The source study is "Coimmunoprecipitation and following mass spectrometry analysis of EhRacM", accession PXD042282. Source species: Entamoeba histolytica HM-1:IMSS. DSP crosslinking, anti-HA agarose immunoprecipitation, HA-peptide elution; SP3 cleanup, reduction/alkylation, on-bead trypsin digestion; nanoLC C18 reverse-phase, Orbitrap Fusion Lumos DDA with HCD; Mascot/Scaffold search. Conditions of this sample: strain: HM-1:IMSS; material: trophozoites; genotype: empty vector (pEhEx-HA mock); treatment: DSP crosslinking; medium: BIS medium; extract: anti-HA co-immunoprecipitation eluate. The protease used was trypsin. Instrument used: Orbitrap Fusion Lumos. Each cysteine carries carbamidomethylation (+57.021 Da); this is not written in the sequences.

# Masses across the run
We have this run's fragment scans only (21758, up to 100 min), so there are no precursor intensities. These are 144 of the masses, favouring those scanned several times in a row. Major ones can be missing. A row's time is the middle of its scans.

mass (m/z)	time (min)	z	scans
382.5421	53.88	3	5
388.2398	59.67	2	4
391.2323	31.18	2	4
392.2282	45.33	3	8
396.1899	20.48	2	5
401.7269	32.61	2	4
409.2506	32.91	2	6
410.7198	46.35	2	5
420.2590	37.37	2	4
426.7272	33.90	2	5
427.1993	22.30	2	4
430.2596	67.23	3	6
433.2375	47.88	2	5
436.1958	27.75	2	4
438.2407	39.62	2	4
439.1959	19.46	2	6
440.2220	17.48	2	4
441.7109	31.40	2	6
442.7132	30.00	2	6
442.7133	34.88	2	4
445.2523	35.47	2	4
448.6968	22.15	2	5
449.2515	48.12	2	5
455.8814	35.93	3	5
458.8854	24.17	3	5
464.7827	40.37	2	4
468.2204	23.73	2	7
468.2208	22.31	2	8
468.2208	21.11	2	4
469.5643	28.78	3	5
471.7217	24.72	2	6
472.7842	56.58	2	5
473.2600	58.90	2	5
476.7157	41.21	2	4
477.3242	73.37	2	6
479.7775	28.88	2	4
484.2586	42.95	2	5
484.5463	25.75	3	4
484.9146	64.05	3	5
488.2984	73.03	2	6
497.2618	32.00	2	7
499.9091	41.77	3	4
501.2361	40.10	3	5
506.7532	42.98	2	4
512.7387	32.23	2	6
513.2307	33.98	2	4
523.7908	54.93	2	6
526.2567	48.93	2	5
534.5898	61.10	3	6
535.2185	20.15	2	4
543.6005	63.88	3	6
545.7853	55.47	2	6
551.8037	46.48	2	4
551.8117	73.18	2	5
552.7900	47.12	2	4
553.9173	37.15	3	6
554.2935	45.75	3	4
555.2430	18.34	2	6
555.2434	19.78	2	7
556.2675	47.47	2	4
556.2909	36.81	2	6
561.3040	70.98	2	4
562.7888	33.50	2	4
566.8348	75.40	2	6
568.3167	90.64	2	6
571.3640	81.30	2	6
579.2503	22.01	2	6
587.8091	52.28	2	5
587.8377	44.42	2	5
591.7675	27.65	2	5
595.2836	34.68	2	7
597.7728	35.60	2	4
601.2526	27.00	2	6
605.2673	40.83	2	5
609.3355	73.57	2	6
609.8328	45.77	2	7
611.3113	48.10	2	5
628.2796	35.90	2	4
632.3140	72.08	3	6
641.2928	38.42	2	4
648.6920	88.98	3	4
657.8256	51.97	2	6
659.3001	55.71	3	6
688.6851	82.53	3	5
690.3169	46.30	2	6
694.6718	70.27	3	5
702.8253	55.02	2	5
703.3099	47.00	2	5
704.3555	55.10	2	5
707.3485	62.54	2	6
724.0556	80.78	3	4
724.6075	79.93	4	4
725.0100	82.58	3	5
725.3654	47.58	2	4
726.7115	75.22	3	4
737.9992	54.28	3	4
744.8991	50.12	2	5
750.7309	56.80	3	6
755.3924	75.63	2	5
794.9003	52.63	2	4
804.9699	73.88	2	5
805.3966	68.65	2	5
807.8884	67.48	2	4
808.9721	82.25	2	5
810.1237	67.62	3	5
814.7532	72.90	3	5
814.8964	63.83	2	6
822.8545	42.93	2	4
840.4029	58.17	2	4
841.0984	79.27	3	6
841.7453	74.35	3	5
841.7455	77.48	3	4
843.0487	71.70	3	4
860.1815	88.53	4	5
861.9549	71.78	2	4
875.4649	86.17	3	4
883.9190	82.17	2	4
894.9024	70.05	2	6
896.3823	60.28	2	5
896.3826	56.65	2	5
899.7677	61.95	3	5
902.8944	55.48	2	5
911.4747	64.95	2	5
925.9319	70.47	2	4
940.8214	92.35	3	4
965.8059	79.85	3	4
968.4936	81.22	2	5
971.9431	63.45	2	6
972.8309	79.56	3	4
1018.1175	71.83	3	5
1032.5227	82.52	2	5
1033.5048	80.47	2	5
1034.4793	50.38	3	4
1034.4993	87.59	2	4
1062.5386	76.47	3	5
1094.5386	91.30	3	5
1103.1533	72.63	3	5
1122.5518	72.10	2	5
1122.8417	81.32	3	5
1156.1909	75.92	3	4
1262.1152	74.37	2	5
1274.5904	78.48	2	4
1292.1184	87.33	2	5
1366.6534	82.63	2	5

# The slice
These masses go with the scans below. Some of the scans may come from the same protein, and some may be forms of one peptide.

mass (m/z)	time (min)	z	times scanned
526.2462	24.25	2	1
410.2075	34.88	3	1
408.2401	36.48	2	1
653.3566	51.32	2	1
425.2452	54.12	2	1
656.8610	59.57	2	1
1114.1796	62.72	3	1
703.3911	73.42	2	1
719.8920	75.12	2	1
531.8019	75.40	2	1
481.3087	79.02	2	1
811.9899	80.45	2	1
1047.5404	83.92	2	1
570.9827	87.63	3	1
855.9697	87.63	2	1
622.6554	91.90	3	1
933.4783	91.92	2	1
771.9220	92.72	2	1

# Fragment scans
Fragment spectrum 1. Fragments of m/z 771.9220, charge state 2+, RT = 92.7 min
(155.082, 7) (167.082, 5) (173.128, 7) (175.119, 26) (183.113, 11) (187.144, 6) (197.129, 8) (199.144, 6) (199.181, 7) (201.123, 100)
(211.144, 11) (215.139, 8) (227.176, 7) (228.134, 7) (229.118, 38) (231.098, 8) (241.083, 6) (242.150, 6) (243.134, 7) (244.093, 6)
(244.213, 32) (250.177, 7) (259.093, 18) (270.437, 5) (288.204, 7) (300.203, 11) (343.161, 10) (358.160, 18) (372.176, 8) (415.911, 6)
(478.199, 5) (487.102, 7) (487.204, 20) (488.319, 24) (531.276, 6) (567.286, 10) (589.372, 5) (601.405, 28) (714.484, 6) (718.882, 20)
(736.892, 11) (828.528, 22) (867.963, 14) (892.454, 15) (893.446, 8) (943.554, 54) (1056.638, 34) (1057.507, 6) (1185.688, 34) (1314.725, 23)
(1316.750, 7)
Identified fragments: y1 +R = 175.12, y2 +L = 288.20, y4 +SL = 488.32, y5 +L = 601.41, y6 +I = 714.48, y7 +N = 828.53, y8 +D = 943.55, y9 +I = 1056.64, y10 +E = 1185.69, y11 +E = 1314.73, b2 +DI = 229.12, b3 +E = 358.16, b4 +E = 487.20, a2 = 201.12, internal IL-CO = 199.18, internal IE-CO = 215.14, internal IL = 227.18, internal NI = 228.13, internal EE-CO = 231.10, internal EE-H2O = 241.08, internal IE = 243.13, internal EE = 259.09, internal IDN = 343.16, internal IEE = 372.18
Top candidate: DIEEIDNILSLLR [99%]

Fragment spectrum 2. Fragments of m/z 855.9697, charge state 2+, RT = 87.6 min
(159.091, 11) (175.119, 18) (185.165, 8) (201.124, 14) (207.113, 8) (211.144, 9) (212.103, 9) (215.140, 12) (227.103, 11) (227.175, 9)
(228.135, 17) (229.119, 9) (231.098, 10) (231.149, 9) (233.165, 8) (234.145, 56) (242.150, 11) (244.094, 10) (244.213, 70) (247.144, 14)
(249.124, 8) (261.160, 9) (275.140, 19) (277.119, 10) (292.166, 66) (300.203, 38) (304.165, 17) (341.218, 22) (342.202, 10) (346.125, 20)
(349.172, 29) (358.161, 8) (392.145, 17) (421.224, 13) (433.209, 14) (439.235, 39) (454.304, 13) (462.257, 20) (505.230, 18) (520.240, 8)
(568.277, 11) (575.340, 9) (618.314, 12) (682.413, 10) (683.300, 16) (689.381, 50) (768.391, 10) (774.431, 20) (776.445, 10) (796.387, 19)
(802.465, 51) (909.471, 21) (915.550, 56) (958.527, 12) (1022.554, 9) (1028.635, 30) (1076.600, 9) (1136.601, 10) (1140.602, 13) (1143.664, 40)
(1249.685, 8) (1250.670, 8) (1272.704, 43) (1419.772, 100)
Identified fragments: y2 +SK = 234.15, y3 +D = 349.17, y4 +I = 462.26, y5 +L = 575.34, y6 +N = 689.38, y7 +I = 802.47, y8 +I = 915.55, y9 +I = 1028.64, y10 +D = 1143.66, y11 +E = 1272.70, y12 +F = 1419.77, y13++ +K = 774.43, b2 +YK = 292.17, b3 +F = 439.24, b4 +E = 568.28, b5 +D = 683.30, b6 +I = 796.39, b7 +I = 909.47, b8 +I = 1022.55, b9 +N = 1136.60, b10 +L = 1249.69, b2-NH3 = 275.14, b3-H2O = 421.22, a6 = 768.39, internal DI-CO = 201.12, internal II = 227.18, internal IN = 228.14, internal DI = 229.12, internal FE-CO = 249.12, internal FE = 277.12, internal IIN = 341.22, internal DII = 342.20, internal EDI = 358.16, internal FED = 392.15, internal IIIN = 454.30, internal FEDI = 505.23, internal KFED = 520.24
Top candidate: YKFEDIIINLIDSK [99%]

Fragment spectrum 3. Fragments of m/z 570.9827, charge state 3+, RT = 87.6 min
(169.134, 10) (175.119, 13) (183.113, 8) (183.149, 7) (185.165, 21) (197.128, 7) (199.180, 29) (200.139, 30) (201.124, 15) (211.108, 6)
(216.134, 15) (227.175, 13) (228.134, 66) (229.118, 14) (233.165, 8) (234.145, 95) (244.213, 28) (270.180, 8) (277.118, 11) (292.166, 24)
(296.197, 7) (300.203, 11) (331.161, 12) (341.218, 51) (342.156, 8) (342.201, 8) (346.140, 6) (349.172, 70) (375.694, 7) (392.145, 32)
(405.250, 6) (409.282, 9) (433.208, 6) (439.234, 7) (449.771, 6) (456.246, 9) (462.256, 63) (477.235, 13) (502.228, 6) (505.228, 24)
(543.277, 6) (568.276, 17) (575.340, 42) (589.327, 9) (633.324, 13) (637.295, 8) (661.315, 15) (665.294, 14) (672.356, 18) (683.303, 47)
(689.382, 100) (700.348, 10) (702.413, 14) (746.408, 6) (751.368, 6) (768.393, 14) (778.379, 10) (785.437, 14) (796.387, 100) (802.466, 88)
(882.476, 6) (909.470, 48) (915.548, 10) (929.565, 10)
Same neutral mass as scan 2, at another charge and at about the same time. Shared peaks include that scan's b7, y2, y3, y4, y5, y6, y7 and y8.
Identified fragments: y2 +SK = 234.15, y3 +D = 349.17, y4 +I = 462.26, y5 +L = 575.34, y6 +N = 689.38, y7 +I = 802.47, y8 +I = 915.55, b2 +YK = 292.17, b3 +F = 439.23, b4 +E = 568.28, b5 +D = 683.30, b5++ = 342.16, b6 +I = 796.39, b7 +I = 909.47, y2-H2O = 216.13, y3-H2O = 331.16, y6-NH3 = 672.36, y7-NH3 = 785.44, b5-H2O = 665.29, b6-H2O = 778.38, a6 = 768.39, internal II-CO = 199.18, internal IN-CO = 200.14, internal DI-CO = 201.12, internal II = 227.18, internal IN = 228.13, internal DI = 229.12, internal FE = 277.12, internal IIN = 341.22, internal DII = 342.20, internal FED = 392.15, internal NLID = 456.25, internal FEDI = 505.23
Top candidate: YKFEDIIINLIDSK [99%]

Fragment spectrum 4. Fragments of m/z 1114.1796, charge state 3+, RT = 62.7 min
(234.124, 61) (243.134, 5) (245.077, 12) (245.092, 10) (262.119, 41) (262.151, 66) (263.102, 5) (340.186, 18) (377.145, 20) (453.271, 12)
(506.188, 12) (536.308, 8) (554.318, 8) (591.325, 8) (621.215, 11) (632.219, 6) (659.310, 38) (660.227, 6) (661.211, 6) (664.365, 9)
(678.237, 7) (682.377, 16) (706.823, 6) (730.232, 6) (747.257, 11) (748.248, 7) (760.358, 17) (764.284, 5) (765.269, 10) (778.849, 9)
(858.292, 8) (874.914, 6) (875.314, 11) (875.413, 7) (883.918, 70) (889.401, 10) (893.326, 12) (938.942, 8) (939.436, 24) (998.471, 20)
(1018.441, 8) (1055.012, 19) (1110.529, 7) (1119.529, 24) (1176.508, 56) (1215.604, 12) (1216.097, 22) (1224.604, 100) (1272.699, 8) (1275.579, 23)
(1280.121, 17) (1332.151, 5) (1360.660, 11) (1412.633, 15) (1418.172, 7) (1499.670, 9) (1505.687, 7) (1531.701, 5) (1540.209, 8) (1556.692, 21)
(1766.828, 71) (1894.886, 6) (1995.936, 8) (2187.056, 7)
Identified fragments: y2 +SR = 262.15, y6 = 659.31, y7 +T = 760.36, y8 +E = 889.40, y9 +E = 1018.44, y11 +GT = 1176.51, y12 +V = 1275.58, y13 +H = 1412.63, y13++ = 706.82, y14 +S = 1499.67, y15 +G = 1556.69, y15++ = 778.85, y17 +PL = 1766.83, y17++ = 883.92, y18 +Q = 1894.89, y19 +T = 1995.94, y19++ = 998.47, y20++ +L = 1055.01, y21++ +E = 1119.53, y23++ +PI = 1224.60, y25++ +SQ = 1332.15, y26++ +G = 1360.66, y27++ +D = 1418.17, b2 +NF = 262.12, b3 +D = 377.15, b4 +E = 506.19, b5 +D = 621.22, b6 +G = 678.24, b7 +S = 765.27, b8 +Q = 893.33, y17-H2O++ = 874.91, y18-H2O++ = 938.94, y18-NH3++ = 939.44, y21-H2O++ = 1110.53, y23-H2O++ = 1215.60, y23-NH3++ = 1216.10, y24-NH3++ = 1280.12, b2-NH3 = 245.09, b6-H2O = 660.23, b6-NH3 = 661.21, b7-H2O = 747.26, b7-NH3 = 748.25, b8-H2O = 875.31, a2 = 234.12, internal IE = 243.13, internal DE = 245.08, internal FD = 263.10, internal PIE = 340.19, internal PIEL = 453.27, internal PIELT = 554.32, internal PLGSHV = 591.33, internal PIELTQ = 682.38, y17-H2O++ isotope = 875.41
Top candidate: NFDEDGSQPIELTQPLGSHVGTEETPANDSR [99%]

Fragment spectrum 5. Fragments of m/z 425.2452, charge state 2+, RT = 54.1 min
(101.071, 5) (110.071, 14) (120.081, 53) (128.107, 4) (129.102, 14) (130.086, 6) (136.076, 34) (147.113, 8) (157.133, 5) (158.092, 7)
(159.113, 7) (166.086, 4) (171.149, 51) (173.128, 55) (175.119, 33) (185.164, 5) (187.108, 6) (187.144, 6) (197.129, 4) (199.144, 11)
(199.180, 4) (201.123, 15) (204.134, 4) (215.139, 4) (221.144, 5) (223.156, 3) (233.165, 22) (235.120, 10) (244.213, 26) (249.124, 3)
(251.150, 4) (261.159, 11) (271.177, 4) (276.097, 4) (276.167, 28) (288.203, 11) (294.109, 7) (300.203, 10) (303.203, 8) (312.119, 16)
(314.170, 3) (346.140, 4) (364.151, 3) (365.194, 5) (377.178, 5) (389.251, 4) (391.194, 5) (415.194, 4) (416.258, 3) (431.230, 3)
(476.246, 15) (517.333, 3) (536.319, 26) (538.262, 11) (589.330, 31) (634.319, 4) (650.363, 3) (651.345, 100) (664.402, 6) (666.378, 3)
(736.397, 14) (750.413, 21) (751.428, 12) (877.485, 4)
Identified fragments: y1 +R = 175.12, y2 +I = 288.20, y3 +T = 389.25, y4 +F = 536.32, y5 +D = 651.35, y6 +V = 750.41, b2 +VV = 199.14, b3 +D = 314.17, y1-NH3 = 158.09, y2-NH3 = 271.18, y5-NH3 = 634.32, a2 = 171.15, internal DFT-H2O = 346.14, internal DFT = 364.15, Imm-F = 120.08
Top candidate: VVDFTIR [99%]

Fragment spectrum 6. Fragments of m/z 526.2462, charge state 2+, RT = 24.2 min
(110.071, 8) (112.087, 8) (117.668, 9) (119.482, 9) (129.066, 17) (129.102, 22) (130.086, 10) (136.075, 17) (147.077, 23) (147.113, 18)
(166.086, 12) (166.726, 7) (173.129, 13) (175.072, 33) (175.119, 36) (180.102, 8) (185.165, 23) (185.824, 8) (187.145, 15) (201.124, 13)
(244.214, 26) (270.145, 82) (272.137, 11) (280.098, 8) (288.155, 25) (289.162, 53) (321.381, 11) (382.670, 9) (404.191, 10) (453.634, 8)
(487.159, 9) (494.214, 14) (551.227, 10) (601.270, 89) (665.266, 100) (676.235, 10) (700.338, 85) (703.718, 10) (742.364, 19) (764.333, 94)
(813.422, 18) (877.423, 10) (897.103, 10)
Identified fragments: y1 +R = 175.12, y2 +N = 289.16, y3 +D = 404.19, y4 +M(ox) = 551.23, y5 +N = 665.27, y6 +V = 764.33, y6++ = 382.67, y7 +I = 877.42, b2 +SS = 175.07, b3 +I = 288.16, y2-NH3 = 272.14, y5-CH4SO = 601.27, y6-CH4SO = 700.34, y7-CH4SO = 813.42, b3-H2O = 270.15, a2 = 147.08, internal SI-CO = 173.13, internal SI = 201.12, Imm-R-NH3 = 112.09
Top candidate: SSIVNM(ox)DNR [99%]

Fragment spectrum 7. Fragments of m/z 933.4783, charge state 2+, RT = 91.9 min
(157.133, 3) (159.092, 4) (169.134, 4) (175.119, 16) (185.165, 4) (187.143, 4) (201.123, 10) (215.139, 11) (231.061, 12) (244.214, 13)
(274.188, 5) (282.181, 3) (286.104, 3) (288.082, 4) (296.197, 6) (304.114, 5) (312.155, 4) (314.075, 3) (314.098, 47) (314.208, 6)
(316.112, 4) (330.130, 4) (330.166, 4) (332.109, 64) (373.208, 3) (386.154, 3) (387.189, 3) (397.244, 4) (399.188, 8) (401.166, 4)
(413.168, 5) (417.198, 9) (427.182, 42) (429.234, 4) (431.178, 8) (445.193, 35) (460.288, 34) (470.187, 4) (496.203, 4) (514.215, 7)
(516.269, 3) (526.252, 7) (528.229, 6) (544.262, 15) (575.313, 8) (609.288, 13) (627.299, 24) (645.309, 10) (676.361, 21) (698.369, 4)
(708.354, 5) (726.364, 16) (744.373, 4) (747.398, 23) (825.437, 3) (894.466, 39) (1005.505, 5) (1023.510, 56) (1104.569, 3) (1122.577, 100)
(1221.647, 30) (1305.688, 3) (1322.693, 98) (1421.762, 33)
Identified fragments: y1 +R = 175.12, y2 +V = 274.19, y4 +SV = 460.29, y5 +D = 575.31, y6 +T = 676.36, y7 +A = 747.40, y8 +F = 894.47, y9 +E = 1023.51, y10 +V = 1122.58, y11 +V = 1221.65, y12 +T = 1322.69, y13 +V = 1421.76, b2 +DD = 231.06, b3 +T = 332.11, b4 +L = 445.19, b5 +V = 544.26, b6 +T = 645.31, b7 +V = 744.37, y9-H2O = 1005.51, y10-H2O = 1104.57, b3-H2O = 314.10, b4-H2O = 427.18, b5-H2O = 526.25, b6-H2O = 627.30, b7-H2O = 726.36, b8-H2O = 825.44, a3 = 304.11, a4 = 417.20, a5 = 516.27, internal TL-CO = 187.14, internal VT = 201.12, internal TL = 215.14, internal TLV-H2O = 296.20, internal DTL-H2O = 312.16, internal TLV = 314.21, internal DTL = 330.17, internal DTLV = 429.23
Top candidate: DDTLVTVVEFATDSVVR [99%]

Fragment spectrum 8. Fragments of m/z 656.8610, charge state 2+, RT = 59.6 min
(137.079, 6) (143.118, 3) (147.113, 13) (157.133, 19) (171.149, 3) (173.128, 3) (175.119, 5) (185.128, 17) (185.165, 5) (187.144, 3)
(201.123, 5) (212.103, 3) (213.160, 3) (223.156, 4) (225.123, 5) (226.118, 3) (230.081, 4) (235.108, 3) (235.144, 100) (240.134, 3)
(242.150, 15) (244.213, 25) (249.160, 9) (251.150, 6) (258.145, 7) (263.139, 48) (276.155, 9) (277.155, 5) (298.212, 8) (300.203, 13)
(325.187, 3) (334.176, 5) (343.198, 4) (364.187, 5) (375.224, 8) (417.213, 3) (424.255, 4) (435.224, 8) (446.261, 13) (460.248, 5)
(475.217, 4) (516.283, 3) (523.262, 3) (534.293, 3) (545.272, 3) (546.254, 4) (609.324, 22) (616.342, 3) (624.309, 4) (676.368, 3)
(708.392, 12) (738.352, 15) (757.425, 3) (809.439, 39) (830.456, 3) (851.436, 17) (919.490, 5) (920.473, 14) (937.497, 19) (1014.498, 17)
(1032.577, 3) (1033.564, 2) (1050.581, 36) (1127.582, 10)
Identified fragments: y1 +R = 175.12, y4 +GYQ = 523.26, y5 +T = 624.31, y6 +N = 738.35, y7 +L = 851.44, y8 +Y = 1014.50, y9 +L = 1127.58, b2 +AI = 185.13, b3 +L = 298.21, y7-H2O++ = 417.21, a2 = 157.13
Top candidate: AILYLNTGYQR isolated at M+1 [90%]

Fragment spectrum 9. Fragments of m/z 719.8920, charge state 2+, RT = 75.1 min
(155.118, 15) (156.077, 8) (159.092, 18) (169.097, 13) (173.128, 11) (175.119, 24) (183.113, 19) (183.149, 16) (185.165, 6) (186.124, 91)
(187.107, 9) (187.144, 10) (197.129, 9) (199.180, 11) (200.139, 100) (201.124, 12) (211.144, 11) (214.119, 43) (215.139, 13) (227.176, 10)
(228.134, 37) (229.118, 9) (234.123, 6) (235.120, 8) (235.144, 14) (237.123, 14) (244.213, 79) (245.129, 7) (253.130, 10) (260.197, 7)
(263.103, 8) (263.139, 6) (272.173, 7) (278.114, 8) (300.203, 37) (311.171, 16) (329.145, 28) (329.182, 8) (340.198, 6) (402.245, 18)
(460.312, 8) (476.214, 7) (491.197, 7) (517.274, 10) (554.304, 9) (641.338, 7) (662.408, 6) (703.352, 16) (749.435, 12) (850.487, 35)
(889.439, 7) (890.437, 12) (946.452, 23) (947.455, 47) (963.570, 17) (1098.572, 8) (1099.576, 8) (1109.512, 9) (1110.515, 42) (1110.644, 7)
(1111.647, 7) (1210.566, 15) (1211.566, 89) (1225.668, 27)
Identified fragments: y2 +LK = 260.20, y4 +SL = 460.31, y6 +TT = 662.41, y7 +S = 749.44, y8 +T = 850.49, y9 +I = 963.57, y10 +F = 1110.64, y11 +D = 1225.67, b2 +NV = 214.12, b3 +D = 329.15, b4 +F = 476.21, a2 = 186.12, y10 isotope = 1111.65
Top candidate: NVDFITSTTSLLK [99%]

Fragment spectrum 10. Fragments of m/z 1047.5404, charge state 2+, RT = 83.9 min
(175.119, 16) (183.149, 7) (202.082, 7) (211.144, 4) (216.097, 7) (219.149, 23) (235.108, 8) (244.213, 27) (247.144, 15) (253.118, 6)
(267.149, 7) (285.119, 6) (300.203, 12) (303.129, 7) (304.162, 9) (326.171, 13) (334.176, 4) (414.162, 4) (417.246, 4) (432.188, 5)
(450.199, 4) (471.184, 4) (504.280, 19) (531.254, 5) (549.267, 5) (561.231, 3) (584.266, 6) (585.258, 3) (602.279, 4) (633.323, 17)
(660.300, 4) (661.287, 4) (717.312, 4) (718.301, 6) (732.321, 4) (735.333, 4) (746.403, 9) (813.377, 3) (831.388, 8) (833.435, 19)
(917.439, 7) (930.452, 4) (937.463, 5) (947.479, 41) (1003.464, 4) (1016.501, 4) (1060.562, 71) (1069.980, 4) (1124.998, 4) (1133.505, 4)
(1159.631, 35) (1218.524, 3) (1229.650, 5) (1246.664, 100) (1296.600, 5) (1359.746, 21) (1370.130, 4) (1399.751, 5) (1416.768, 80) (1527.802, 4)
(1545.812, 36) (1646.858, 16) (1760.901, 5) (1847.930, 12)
Identified fragments: y1 +R = 175.12, y2 +E = 304.16, y3 +I = 417.25, y4 +S = 504.28, y5 +E = 633.32, y6 +I = 746.40, y7 +S = 833.44, y8 +N = 947.48, y9 +L = 1060.56, y10 +V = 1159.63, y11 +S = 1246.66, y12 +L = 1359.75, y13 +G = 1416.77, y14 +E = 1545.81, y15 +T = 1646.86, y16 +N = 1760.90, y17 +S = 1847.93, b2 +VF = 247.14, b3 +S = 334.18, b5 +NT = 549.27, b7 +EG = 735.33, y8-NH3 = 930.45, y13-NH3 = 1399.75, y14-H2O = 1527.80, b5-H2O = 531.25, b6-H2O = 660.30, b6-NH3 = 661.29, b7-NH3 = 718.30, b8-NH3 = 831.39, b9-H2O = 917.44, b10-H2O = 1016.50, a2 = 219.15, internal SN = 202.08, internal NT = 216.10, internal FS = 235.11, internal SNT-H2O = 285.12, internal SNT = 303.13, internal FSNT = 450.20
Top candidate: VFSNTEGLSVLNSIESIER [99%]

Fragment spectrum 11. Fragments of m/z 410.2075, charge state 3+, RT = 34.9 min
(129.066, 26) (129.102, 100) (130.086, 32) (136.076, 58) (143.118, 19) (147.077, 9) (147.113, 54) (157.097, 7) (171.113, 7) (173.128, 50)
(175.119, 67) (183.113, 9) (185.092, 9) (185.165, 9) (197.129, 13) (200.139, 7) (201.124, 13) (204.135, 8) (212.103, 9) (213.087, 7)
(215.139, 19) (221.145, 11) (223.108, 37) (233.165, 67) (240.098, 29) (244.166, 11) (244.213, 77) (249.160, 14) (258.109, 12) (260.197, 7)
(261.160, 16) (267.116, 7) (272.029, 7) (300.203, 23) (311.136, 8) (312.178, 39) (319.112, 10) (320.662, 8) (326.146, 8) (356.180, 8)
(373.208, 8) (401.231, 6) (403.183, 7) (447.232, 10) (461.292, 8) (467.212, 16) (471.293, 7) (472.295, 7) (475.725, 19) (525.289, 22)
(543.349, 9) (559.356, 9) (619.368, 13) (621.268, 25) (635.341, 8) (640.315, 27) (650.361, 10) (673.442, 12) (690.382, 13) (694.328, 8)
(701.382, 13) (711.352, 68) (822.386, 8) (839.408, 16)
Identified fragments: y1 +R = 175.12, y2 +H = 312.18, y4 +NV = 525.29, y5 +D = 640.32, y5++ = 320.66, y6 +A = 711.35, y6++ = 356.18, y7 +Q = 839.41, b2 +FL = 261.16, y6-NH3 = 694.33, y7-NH3 = 822.39, y8-H2O++ = 475.73, a2 = 233.17
Top candidate: FLEQADNVHR [99%]

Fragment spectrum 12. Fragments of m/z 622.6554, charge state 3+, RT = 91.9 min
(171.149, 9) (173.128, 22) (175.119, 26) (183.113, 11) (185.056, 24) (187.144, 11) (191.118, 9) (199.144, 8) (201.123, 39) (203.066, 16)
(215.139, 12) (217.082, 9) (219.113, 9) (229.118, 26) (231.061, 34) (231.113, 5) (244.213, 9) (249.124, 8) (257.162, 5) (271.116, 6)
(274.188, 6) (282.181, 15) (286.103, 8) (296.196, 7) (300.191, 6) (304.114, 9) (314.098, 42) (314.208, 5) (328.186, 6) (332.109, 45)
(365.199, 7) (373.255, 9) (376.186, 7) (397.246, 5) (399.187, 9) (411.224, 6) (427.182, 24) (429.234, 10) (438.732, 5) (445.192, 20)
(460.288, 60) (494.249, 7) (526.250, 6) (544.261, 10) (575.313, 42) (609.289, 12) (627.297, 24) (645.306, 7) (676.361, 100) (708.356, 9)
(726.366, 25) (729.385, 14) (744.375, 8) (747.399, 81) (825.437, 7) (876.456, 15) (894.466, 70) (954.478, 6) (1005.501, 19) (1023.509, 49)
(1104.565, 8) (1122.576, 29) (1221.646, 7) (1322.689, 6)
Same neutral mass as scan 7, in a different charge state and at about the same time. Recurring here: that scan's y5, y6, y7, y8, y9, y10, y11 and y12.
Identified fragments: y1 +R = 175.12, y2 +V = 274.19, y3 +V = 373.26, y4 +S = 460.29, y5 +D = 575.31, y6 +T = 676.36, y7 +A = 747.40, y8 +F = 894.47, y9 +E = 1023.51, y10 +V = 1122.58, y11 +V = 1221.65, y12 +T = 1322.69, b2 +DD = 231.06, b3 +T = 332.11, b4 +L = 445.19, b5 +V = 544.26, b6 +T = 645.31, b7 +V = 744.38, y2-NH3 = 257.16, y7-H2O = 729.39, y7-H2O++ = 365.20, y8-H2O = 876.46, y8-H2O++ = 438.73, y9-H2O = 1005.50, y10-H2O = 1104.57, b3-H2O = 314.10, b4-H2O = 427.18, b5-H2O = 526.25, b6-H2O = 627.30, b7-H2O = 726.37, b8-H2O = 825.44, b9-H2O = 954.48, a2 = 203.07, a3 = 304.11, internal VV-CO = 171.15, internal VT-CO = 173.13, internal VT-H2O = 183.11, internal TL-CO = 187.14, internal FA-CO = 191.12, internal VV = 199.14, internal VT = 201.12, internal TL = 215.14, internal DT = 217.08, internal FA = 219.11, internal VE = 229.12, internal VTV-H2O = 282.18, internal TLV-H2O = 296.20, internal VTV = 300.19, internal TLV = 314.21, internal VVE = 328.19, internal VEF = 376.19, internal DTLV = 429.23
Top candidate: DDTLVTVVEFATDSVVR [99%]

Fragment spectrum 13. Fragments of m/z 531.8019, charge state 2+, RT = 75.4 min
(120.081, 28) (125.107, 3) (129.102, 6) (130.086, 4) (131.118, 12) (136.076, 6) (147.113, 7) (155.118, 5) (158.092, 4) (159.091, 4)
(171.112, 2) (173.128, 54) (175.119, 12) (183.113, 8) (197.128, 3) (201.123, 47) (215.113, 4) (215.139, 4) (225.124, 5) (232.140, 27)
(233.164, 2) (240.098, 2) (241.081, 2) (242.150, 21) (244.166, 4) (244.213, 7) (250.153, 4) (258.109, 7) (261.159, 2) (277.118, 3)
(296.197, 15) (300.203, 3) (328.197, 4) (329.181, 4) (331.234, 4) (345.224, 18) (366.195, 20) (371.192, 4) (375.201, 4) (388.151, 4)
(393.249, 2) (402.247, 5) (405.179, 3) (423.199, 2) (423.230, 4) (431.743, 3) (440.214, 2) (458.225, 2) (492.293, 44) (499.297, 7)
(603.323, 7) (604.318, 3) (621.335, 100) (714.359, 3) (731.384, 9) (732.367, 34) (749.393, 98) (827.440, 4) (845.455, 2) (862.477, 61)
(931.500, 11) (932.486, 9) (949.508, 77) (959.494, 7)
Identified fragments: y1 +R = 175.12, y2 +G = 232.14, y3 +L = 345.22, y4 +F = 492.29, y5 +E = 621.34, y6 +Q = 749.39, y6++ = 375.20, y7 +L = 862.48, y7++ = 431.74, y8 +S = 949.51, b2 +LS = 201.12, y1-NH3 = 158.09, y2-NH3 = 215.11, y3-NH3 = 328.20, y5-H2O = 603.32, y6-H2O = 731.38, y6-NH3 = 732.37, y6-H2O++ = 366.20, y7-NH3 = 845.46, y7-NH3++ = 423.23, y8-H2O = 931.50, y8-NH3 = 932.49, b2-H2O = 183.11, b3-H2O = 296.20, a2 = 173.13, internal LG = 171.11, internal FL-CO = 233.16, internal QE-H2O = 240.10, internal LQ = 242.15, internal QE = 258.11, internal FL = 261.16, internal EF = 277.12, internal SLQ = 329.18, internal LQE = 371.19, internal QEF = 405.18, internal SLQE = 458.23, Imm-F = 120.08
Top candidate: LSLQEFLGR [99%]

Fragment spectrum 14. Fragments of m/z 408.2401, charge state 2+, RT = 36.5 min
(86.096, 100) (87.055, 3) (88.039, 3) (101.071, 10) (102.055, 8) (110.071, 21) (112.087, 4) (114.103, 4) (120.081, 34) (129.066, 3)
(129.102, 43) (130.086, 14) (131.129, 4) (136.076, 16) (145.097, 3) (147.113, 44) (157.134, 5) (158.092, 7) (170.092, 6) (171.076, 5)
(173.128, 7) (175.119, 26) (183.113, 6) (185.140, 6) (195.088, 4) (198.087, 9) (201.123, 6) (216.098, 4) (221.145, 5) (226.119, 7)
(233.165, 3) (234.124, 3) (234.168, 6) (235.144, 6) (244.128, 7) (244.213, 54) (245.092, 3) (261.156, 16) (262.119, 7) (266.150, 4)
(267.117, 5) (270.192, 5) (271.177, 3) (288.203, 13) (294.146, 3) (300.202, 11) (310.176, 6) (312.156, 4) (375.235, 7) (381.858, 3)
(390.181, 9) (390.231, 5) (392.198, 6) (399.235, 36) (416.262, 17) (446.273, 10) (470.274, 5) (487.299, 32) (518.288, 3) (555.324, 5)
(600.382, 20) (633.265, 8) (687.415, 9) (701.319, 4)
Identified fragments: y1 +R = 175.12, y2 +L = 288.20, y3 +Q = 416.26, y4 +A = 487.30, y5 +L = 600.38, y6 +S = 687.42, b2 +QS = 216.10, y1-NH3 = 158.09, y2-H2O = 270.19, y2-NH3 = 271.18, y4-NH3 = 470.27, b2-H2O = 198.09, b3-NH3 = 312.16, a1 = 101.07, parent-H2O++ = 399.24, Imm-L/I = 86.10, Imm-R-NH3 = 112.09
Top candidate: QSLAQLR [99%]

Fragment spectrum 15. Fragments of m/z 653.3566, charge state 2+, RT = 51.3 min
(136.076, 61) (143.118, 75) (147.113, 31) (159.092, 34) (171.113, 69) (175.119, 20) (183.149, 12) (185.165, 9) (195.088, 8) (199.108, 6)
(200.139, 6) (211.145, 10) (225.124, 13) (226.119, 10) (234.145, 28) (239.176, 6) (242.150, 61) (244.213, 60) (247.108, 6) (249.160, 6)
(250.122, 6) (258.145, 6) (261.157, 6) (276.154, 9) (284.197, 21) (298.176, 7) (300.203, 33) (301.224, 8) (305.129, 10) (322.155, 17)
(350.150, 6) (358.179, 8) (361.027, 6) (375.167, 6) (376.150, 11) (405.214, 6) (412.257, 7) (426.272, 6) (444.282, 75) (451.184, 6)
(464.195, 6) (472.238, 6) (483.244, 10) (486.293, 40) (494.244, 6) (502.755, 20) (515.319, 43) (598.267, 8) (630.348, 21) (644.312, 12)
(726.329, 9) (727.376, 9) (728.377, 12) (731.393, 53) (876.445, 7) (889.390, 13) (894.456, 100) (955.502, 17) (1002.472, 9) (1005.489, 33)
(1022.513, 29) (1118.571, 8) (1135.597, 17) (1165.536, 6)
Identified fragments: y1 +K = 147.11, y2 +S = 234.15, y4 +PI = 444.28, y5 +A = 515.32, y6 +D = 630.35, y7 +T = 731.39, y8 +Y = 894.46, y9 +Q = 1022.51, y10 +L = 1135.60, b2 +AV = 171.11, b3 +L = 284.20, b4 +Q = 412.26, y4-H2O = 426.27, y8-H2O = 876.45, y9-NH3 = 1005.49, y9-H2O++ = 502.76, y10-NH3 = 1118.57, a2 = 143.12, internal PI-CO = 183.15, internal PI = 211.15, internal LQ = 242.15, internal PIS = 298.18, internal LQY = 405.21, internal YTDA = 451.18, Imm-Y = 136.08
Top candidate: AVLQYTDAPISK [99%]

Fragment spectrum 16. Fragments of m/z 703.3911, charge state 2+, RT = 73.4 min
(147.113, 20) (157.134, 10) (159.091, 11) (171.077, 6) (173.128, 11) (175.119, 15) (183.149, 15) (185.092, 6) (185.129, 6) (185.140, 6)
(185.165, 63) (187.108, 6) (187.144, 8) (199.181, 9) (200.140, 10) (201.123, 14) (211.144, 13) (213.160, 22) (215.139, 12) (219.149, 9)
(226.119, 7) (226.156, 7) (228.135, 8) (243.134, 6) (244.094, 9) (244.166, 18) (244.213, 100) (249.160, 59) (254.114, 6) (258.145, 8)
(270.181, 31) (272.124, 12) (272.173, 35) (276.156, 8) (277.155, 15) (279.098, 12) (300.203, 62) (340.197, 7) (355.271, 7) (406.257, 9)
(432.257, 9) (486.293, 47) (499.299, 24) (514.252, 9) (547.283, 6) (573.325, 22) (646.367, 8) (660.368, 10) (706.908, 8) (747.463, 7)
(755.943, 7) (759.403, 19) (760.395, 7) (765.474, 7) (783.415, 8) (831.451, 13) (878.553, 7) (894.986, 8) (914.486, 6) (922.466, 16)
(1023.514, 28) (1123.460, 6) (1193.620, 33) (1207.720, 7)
Identified fragments: y1 +K = 147.11, y2 +E = 276.16, y4 +PI = 486.29, y5 +S = 573.33, y6 +W = 759.40, y7 +Y = 922.47, y8 +T = 1023.51, y10 +GL = 1193.62, b2 +IV = 213.16, b3 +G = 270.18, y2-H2O = 258.15, a2 = 185.17, Imm-W = 159.09
Top candidate: IVGLTYWSPIEK [99%]

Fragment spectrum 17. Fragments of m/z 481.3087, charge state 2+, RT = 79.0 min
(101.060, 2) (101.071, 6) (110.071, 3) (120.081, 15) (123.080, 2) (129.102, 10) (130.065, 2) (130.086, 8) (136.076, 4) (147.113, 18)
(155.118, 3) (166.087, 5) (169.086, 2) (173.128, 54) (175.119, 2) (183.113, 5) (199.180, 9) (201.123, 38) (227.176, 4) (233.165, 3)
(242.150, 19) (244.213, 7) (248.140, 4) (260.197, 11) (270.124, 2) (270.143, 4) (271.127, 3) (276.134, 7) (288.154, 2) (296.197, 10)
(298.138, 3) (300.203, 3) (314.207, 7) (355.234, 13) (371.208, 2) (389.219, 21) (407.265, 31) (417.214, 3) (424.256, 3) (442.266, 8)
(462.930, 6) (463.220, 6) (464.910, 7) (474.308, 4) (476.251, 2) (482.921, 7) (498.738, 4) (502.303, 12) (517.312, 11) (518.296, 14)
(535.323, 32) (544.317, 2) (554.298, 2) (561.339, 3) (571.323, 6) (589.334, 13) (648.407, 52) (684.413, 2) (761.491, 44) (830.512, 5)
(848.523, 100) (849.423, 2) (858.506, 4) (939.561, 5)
Identified fragments: y1 +K = 147.11, y2 +L = 260.20, y3 +F = 407.27, y4 +Q = 535.32, y5 +I = 648.41, y6 +I = 761.49, y7 +S = 848.52, b2 +IS = 201.12, b3 +I = 314.21, y1-H2O = 129.10, y1-NH3 = 130.09, y4-H2O = 517.31, y4-NH3 = 518.30, y7-H2O = 830.51, b2-H2O = 183.11, b3-H2O = 296.20, b6-H2O = 684.41, a2 = 173.13, internal II-CO = 199.18, internal II = 227.18, internal IQ = 242.15, internal QF-CO = 248.14, internal QF = 276.13, internal IIQ = 355.23, internal IQF = 389.22, internal SIIQ = 442.27, internal IIQF = 502.30, Imm-Q = 101.07, Imm-F = 120.08
Top candidate: ISIIQFLK [99%]

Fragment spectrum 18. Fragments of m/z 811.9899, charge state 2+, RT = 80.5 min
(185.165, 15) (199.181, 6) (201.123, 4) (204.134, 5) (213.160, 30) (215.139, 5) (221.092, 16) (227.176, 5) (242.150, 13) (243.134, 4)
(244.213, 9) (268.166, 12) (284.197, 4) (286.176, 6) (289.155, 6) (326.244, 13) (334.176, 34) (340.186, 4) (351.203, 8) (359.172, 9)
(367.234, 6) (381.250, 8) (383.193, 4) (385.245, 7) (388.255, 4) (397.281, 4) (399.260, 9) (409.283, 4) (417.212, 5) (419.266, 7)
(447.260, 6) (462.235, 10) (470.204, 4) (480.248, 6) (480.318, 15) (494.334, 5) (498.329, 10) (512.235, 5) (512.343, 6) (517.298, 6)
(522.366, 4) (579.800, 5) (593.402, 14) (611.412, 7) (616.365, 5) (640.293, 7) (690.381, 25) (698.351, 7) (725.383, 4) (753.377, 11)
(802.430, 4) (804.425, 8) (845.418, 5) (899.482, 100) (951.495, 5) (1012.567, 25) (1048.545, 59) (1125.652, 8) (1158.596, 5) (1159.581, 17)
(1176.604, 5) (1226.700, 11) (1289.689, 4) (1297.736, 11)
Identified fragments: y3 +QLK = 388.26, y4 +E = 517.30, y5 +V = 616.37, y7 +GE = 802.43, y8 +P = 899.48, y9 +I = 1012.57, y10 +L = 1125.65, y11 +T = 1226.70, y12 +A = 1297.74, b2 +VL = 213.16, b3 +I = 326.24, b4 +A = 397.28, b5 +T = 498.33, b6 +L = 611.41, b5-H2O = 480.32, b6-H2O = 593.40, a2 = 185.17, internal LI-CO = 199.18, internal TL = 215.14, internal LI = 227.18, internal QL = 242.15, internal IPG = 268.17, internal IAT = 286.18, internal LIPG = 381.25, internal PGEV = 383.19, internal LIAT = 399.26, internal PGEVE = 512.24, internal PGEVEQ = 640.29
Top candidate: VLIATLIPGEVEQLK [99%]

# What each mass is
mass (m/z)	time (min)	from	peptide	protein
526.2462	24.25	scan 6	SSIVNM(ox)DNR	Uncharacterized protein (C4MA73)
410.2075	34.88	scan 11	FLEQADNVHR	Uncharacterized protein (C4M837)
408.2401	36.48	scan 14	QSLAQLR	Uncharacterized protein (C4M9R2)
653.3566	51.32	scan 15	AVLQYTDAPISK	Uncharacterized protein (C4M837)
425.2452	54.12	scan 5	VVDFTIR	Uncharacterized protein (C4M4G7)
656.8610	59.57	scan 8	AILYLNTGYQR isolated at M+1	-
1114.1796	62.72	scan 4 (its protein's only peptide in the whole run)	NFDEDGSQPIELTQPLGSHVGTEETPANDSR	Uncharacterized protein (C4M6N6) (rests on one peptide)
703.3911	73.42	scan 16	IVGLTYWSPIEK	Uncharacterized protein (C4M837)
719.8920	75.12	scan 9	NVDFITSTTSLLK	Uncharacterized protein (C4M9R2)
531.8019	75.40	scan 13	LSLQEFLGR	Uncharacterized protein (C4M9R2)
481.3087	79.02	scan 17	ISIIQFLK	Uncharacterized protein (C4M837)
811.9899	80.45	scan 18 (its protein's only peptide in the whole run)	VLIATLIPGEVEQLK	Nucleoplasmin-like domain-containing protein (C4M6L9) (rests on one peptide)
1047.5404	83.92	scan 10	VFSNTEGLSVLNSIESIER	Uncharacterized protein (C4MA73)
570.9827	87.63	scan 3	YKFEDIIINLIDSK	Uncharacterized protein (C4M4G7)
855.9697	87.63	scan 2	YKFEDIIINLIDSK	Uncharacterized protein (C4M4G7)
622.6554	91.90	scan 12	DDTLVTVVEFATDSVVR	Uncharacterized protein (C4M4G7)
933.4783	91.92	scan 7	DDTLVTVVEFATDSVVR	Uncharacterized protein (C4M4G7)
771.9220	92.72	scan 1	DIEEIDNILSLLR	Uncharacterized protein (C4M4G7)

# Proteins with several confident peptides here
- Scans 1, 2, 3, 5, 7 and 12: 4 peptides of Uncharacterized protein (EHI_042130, C4M4G7). These scans cover residues 219-235, 346-358, 412-418 and 653-666 of its 815 residues.
- Scans 6 and 10: 2 peptides of Uncharacterized protein (EHI_075170, C4MA73). These scans cover residues 50-68 and 173-181 of its 570 residues.
- Scans 9, 13 and 14: 3 peptides of Uncharacterized protein (EHI_196400, C4M9R2). These scans cover residues 156-164, 300-312 and 465-471 of its 597 residues.
- Scans 11, 15, 16 and 17: 4 peptides of Uncharacterized protein (EHI_108730, C4M837). These scans cover residues 98-105, 259-270, 383-394 and 453-462 of its 671 residues.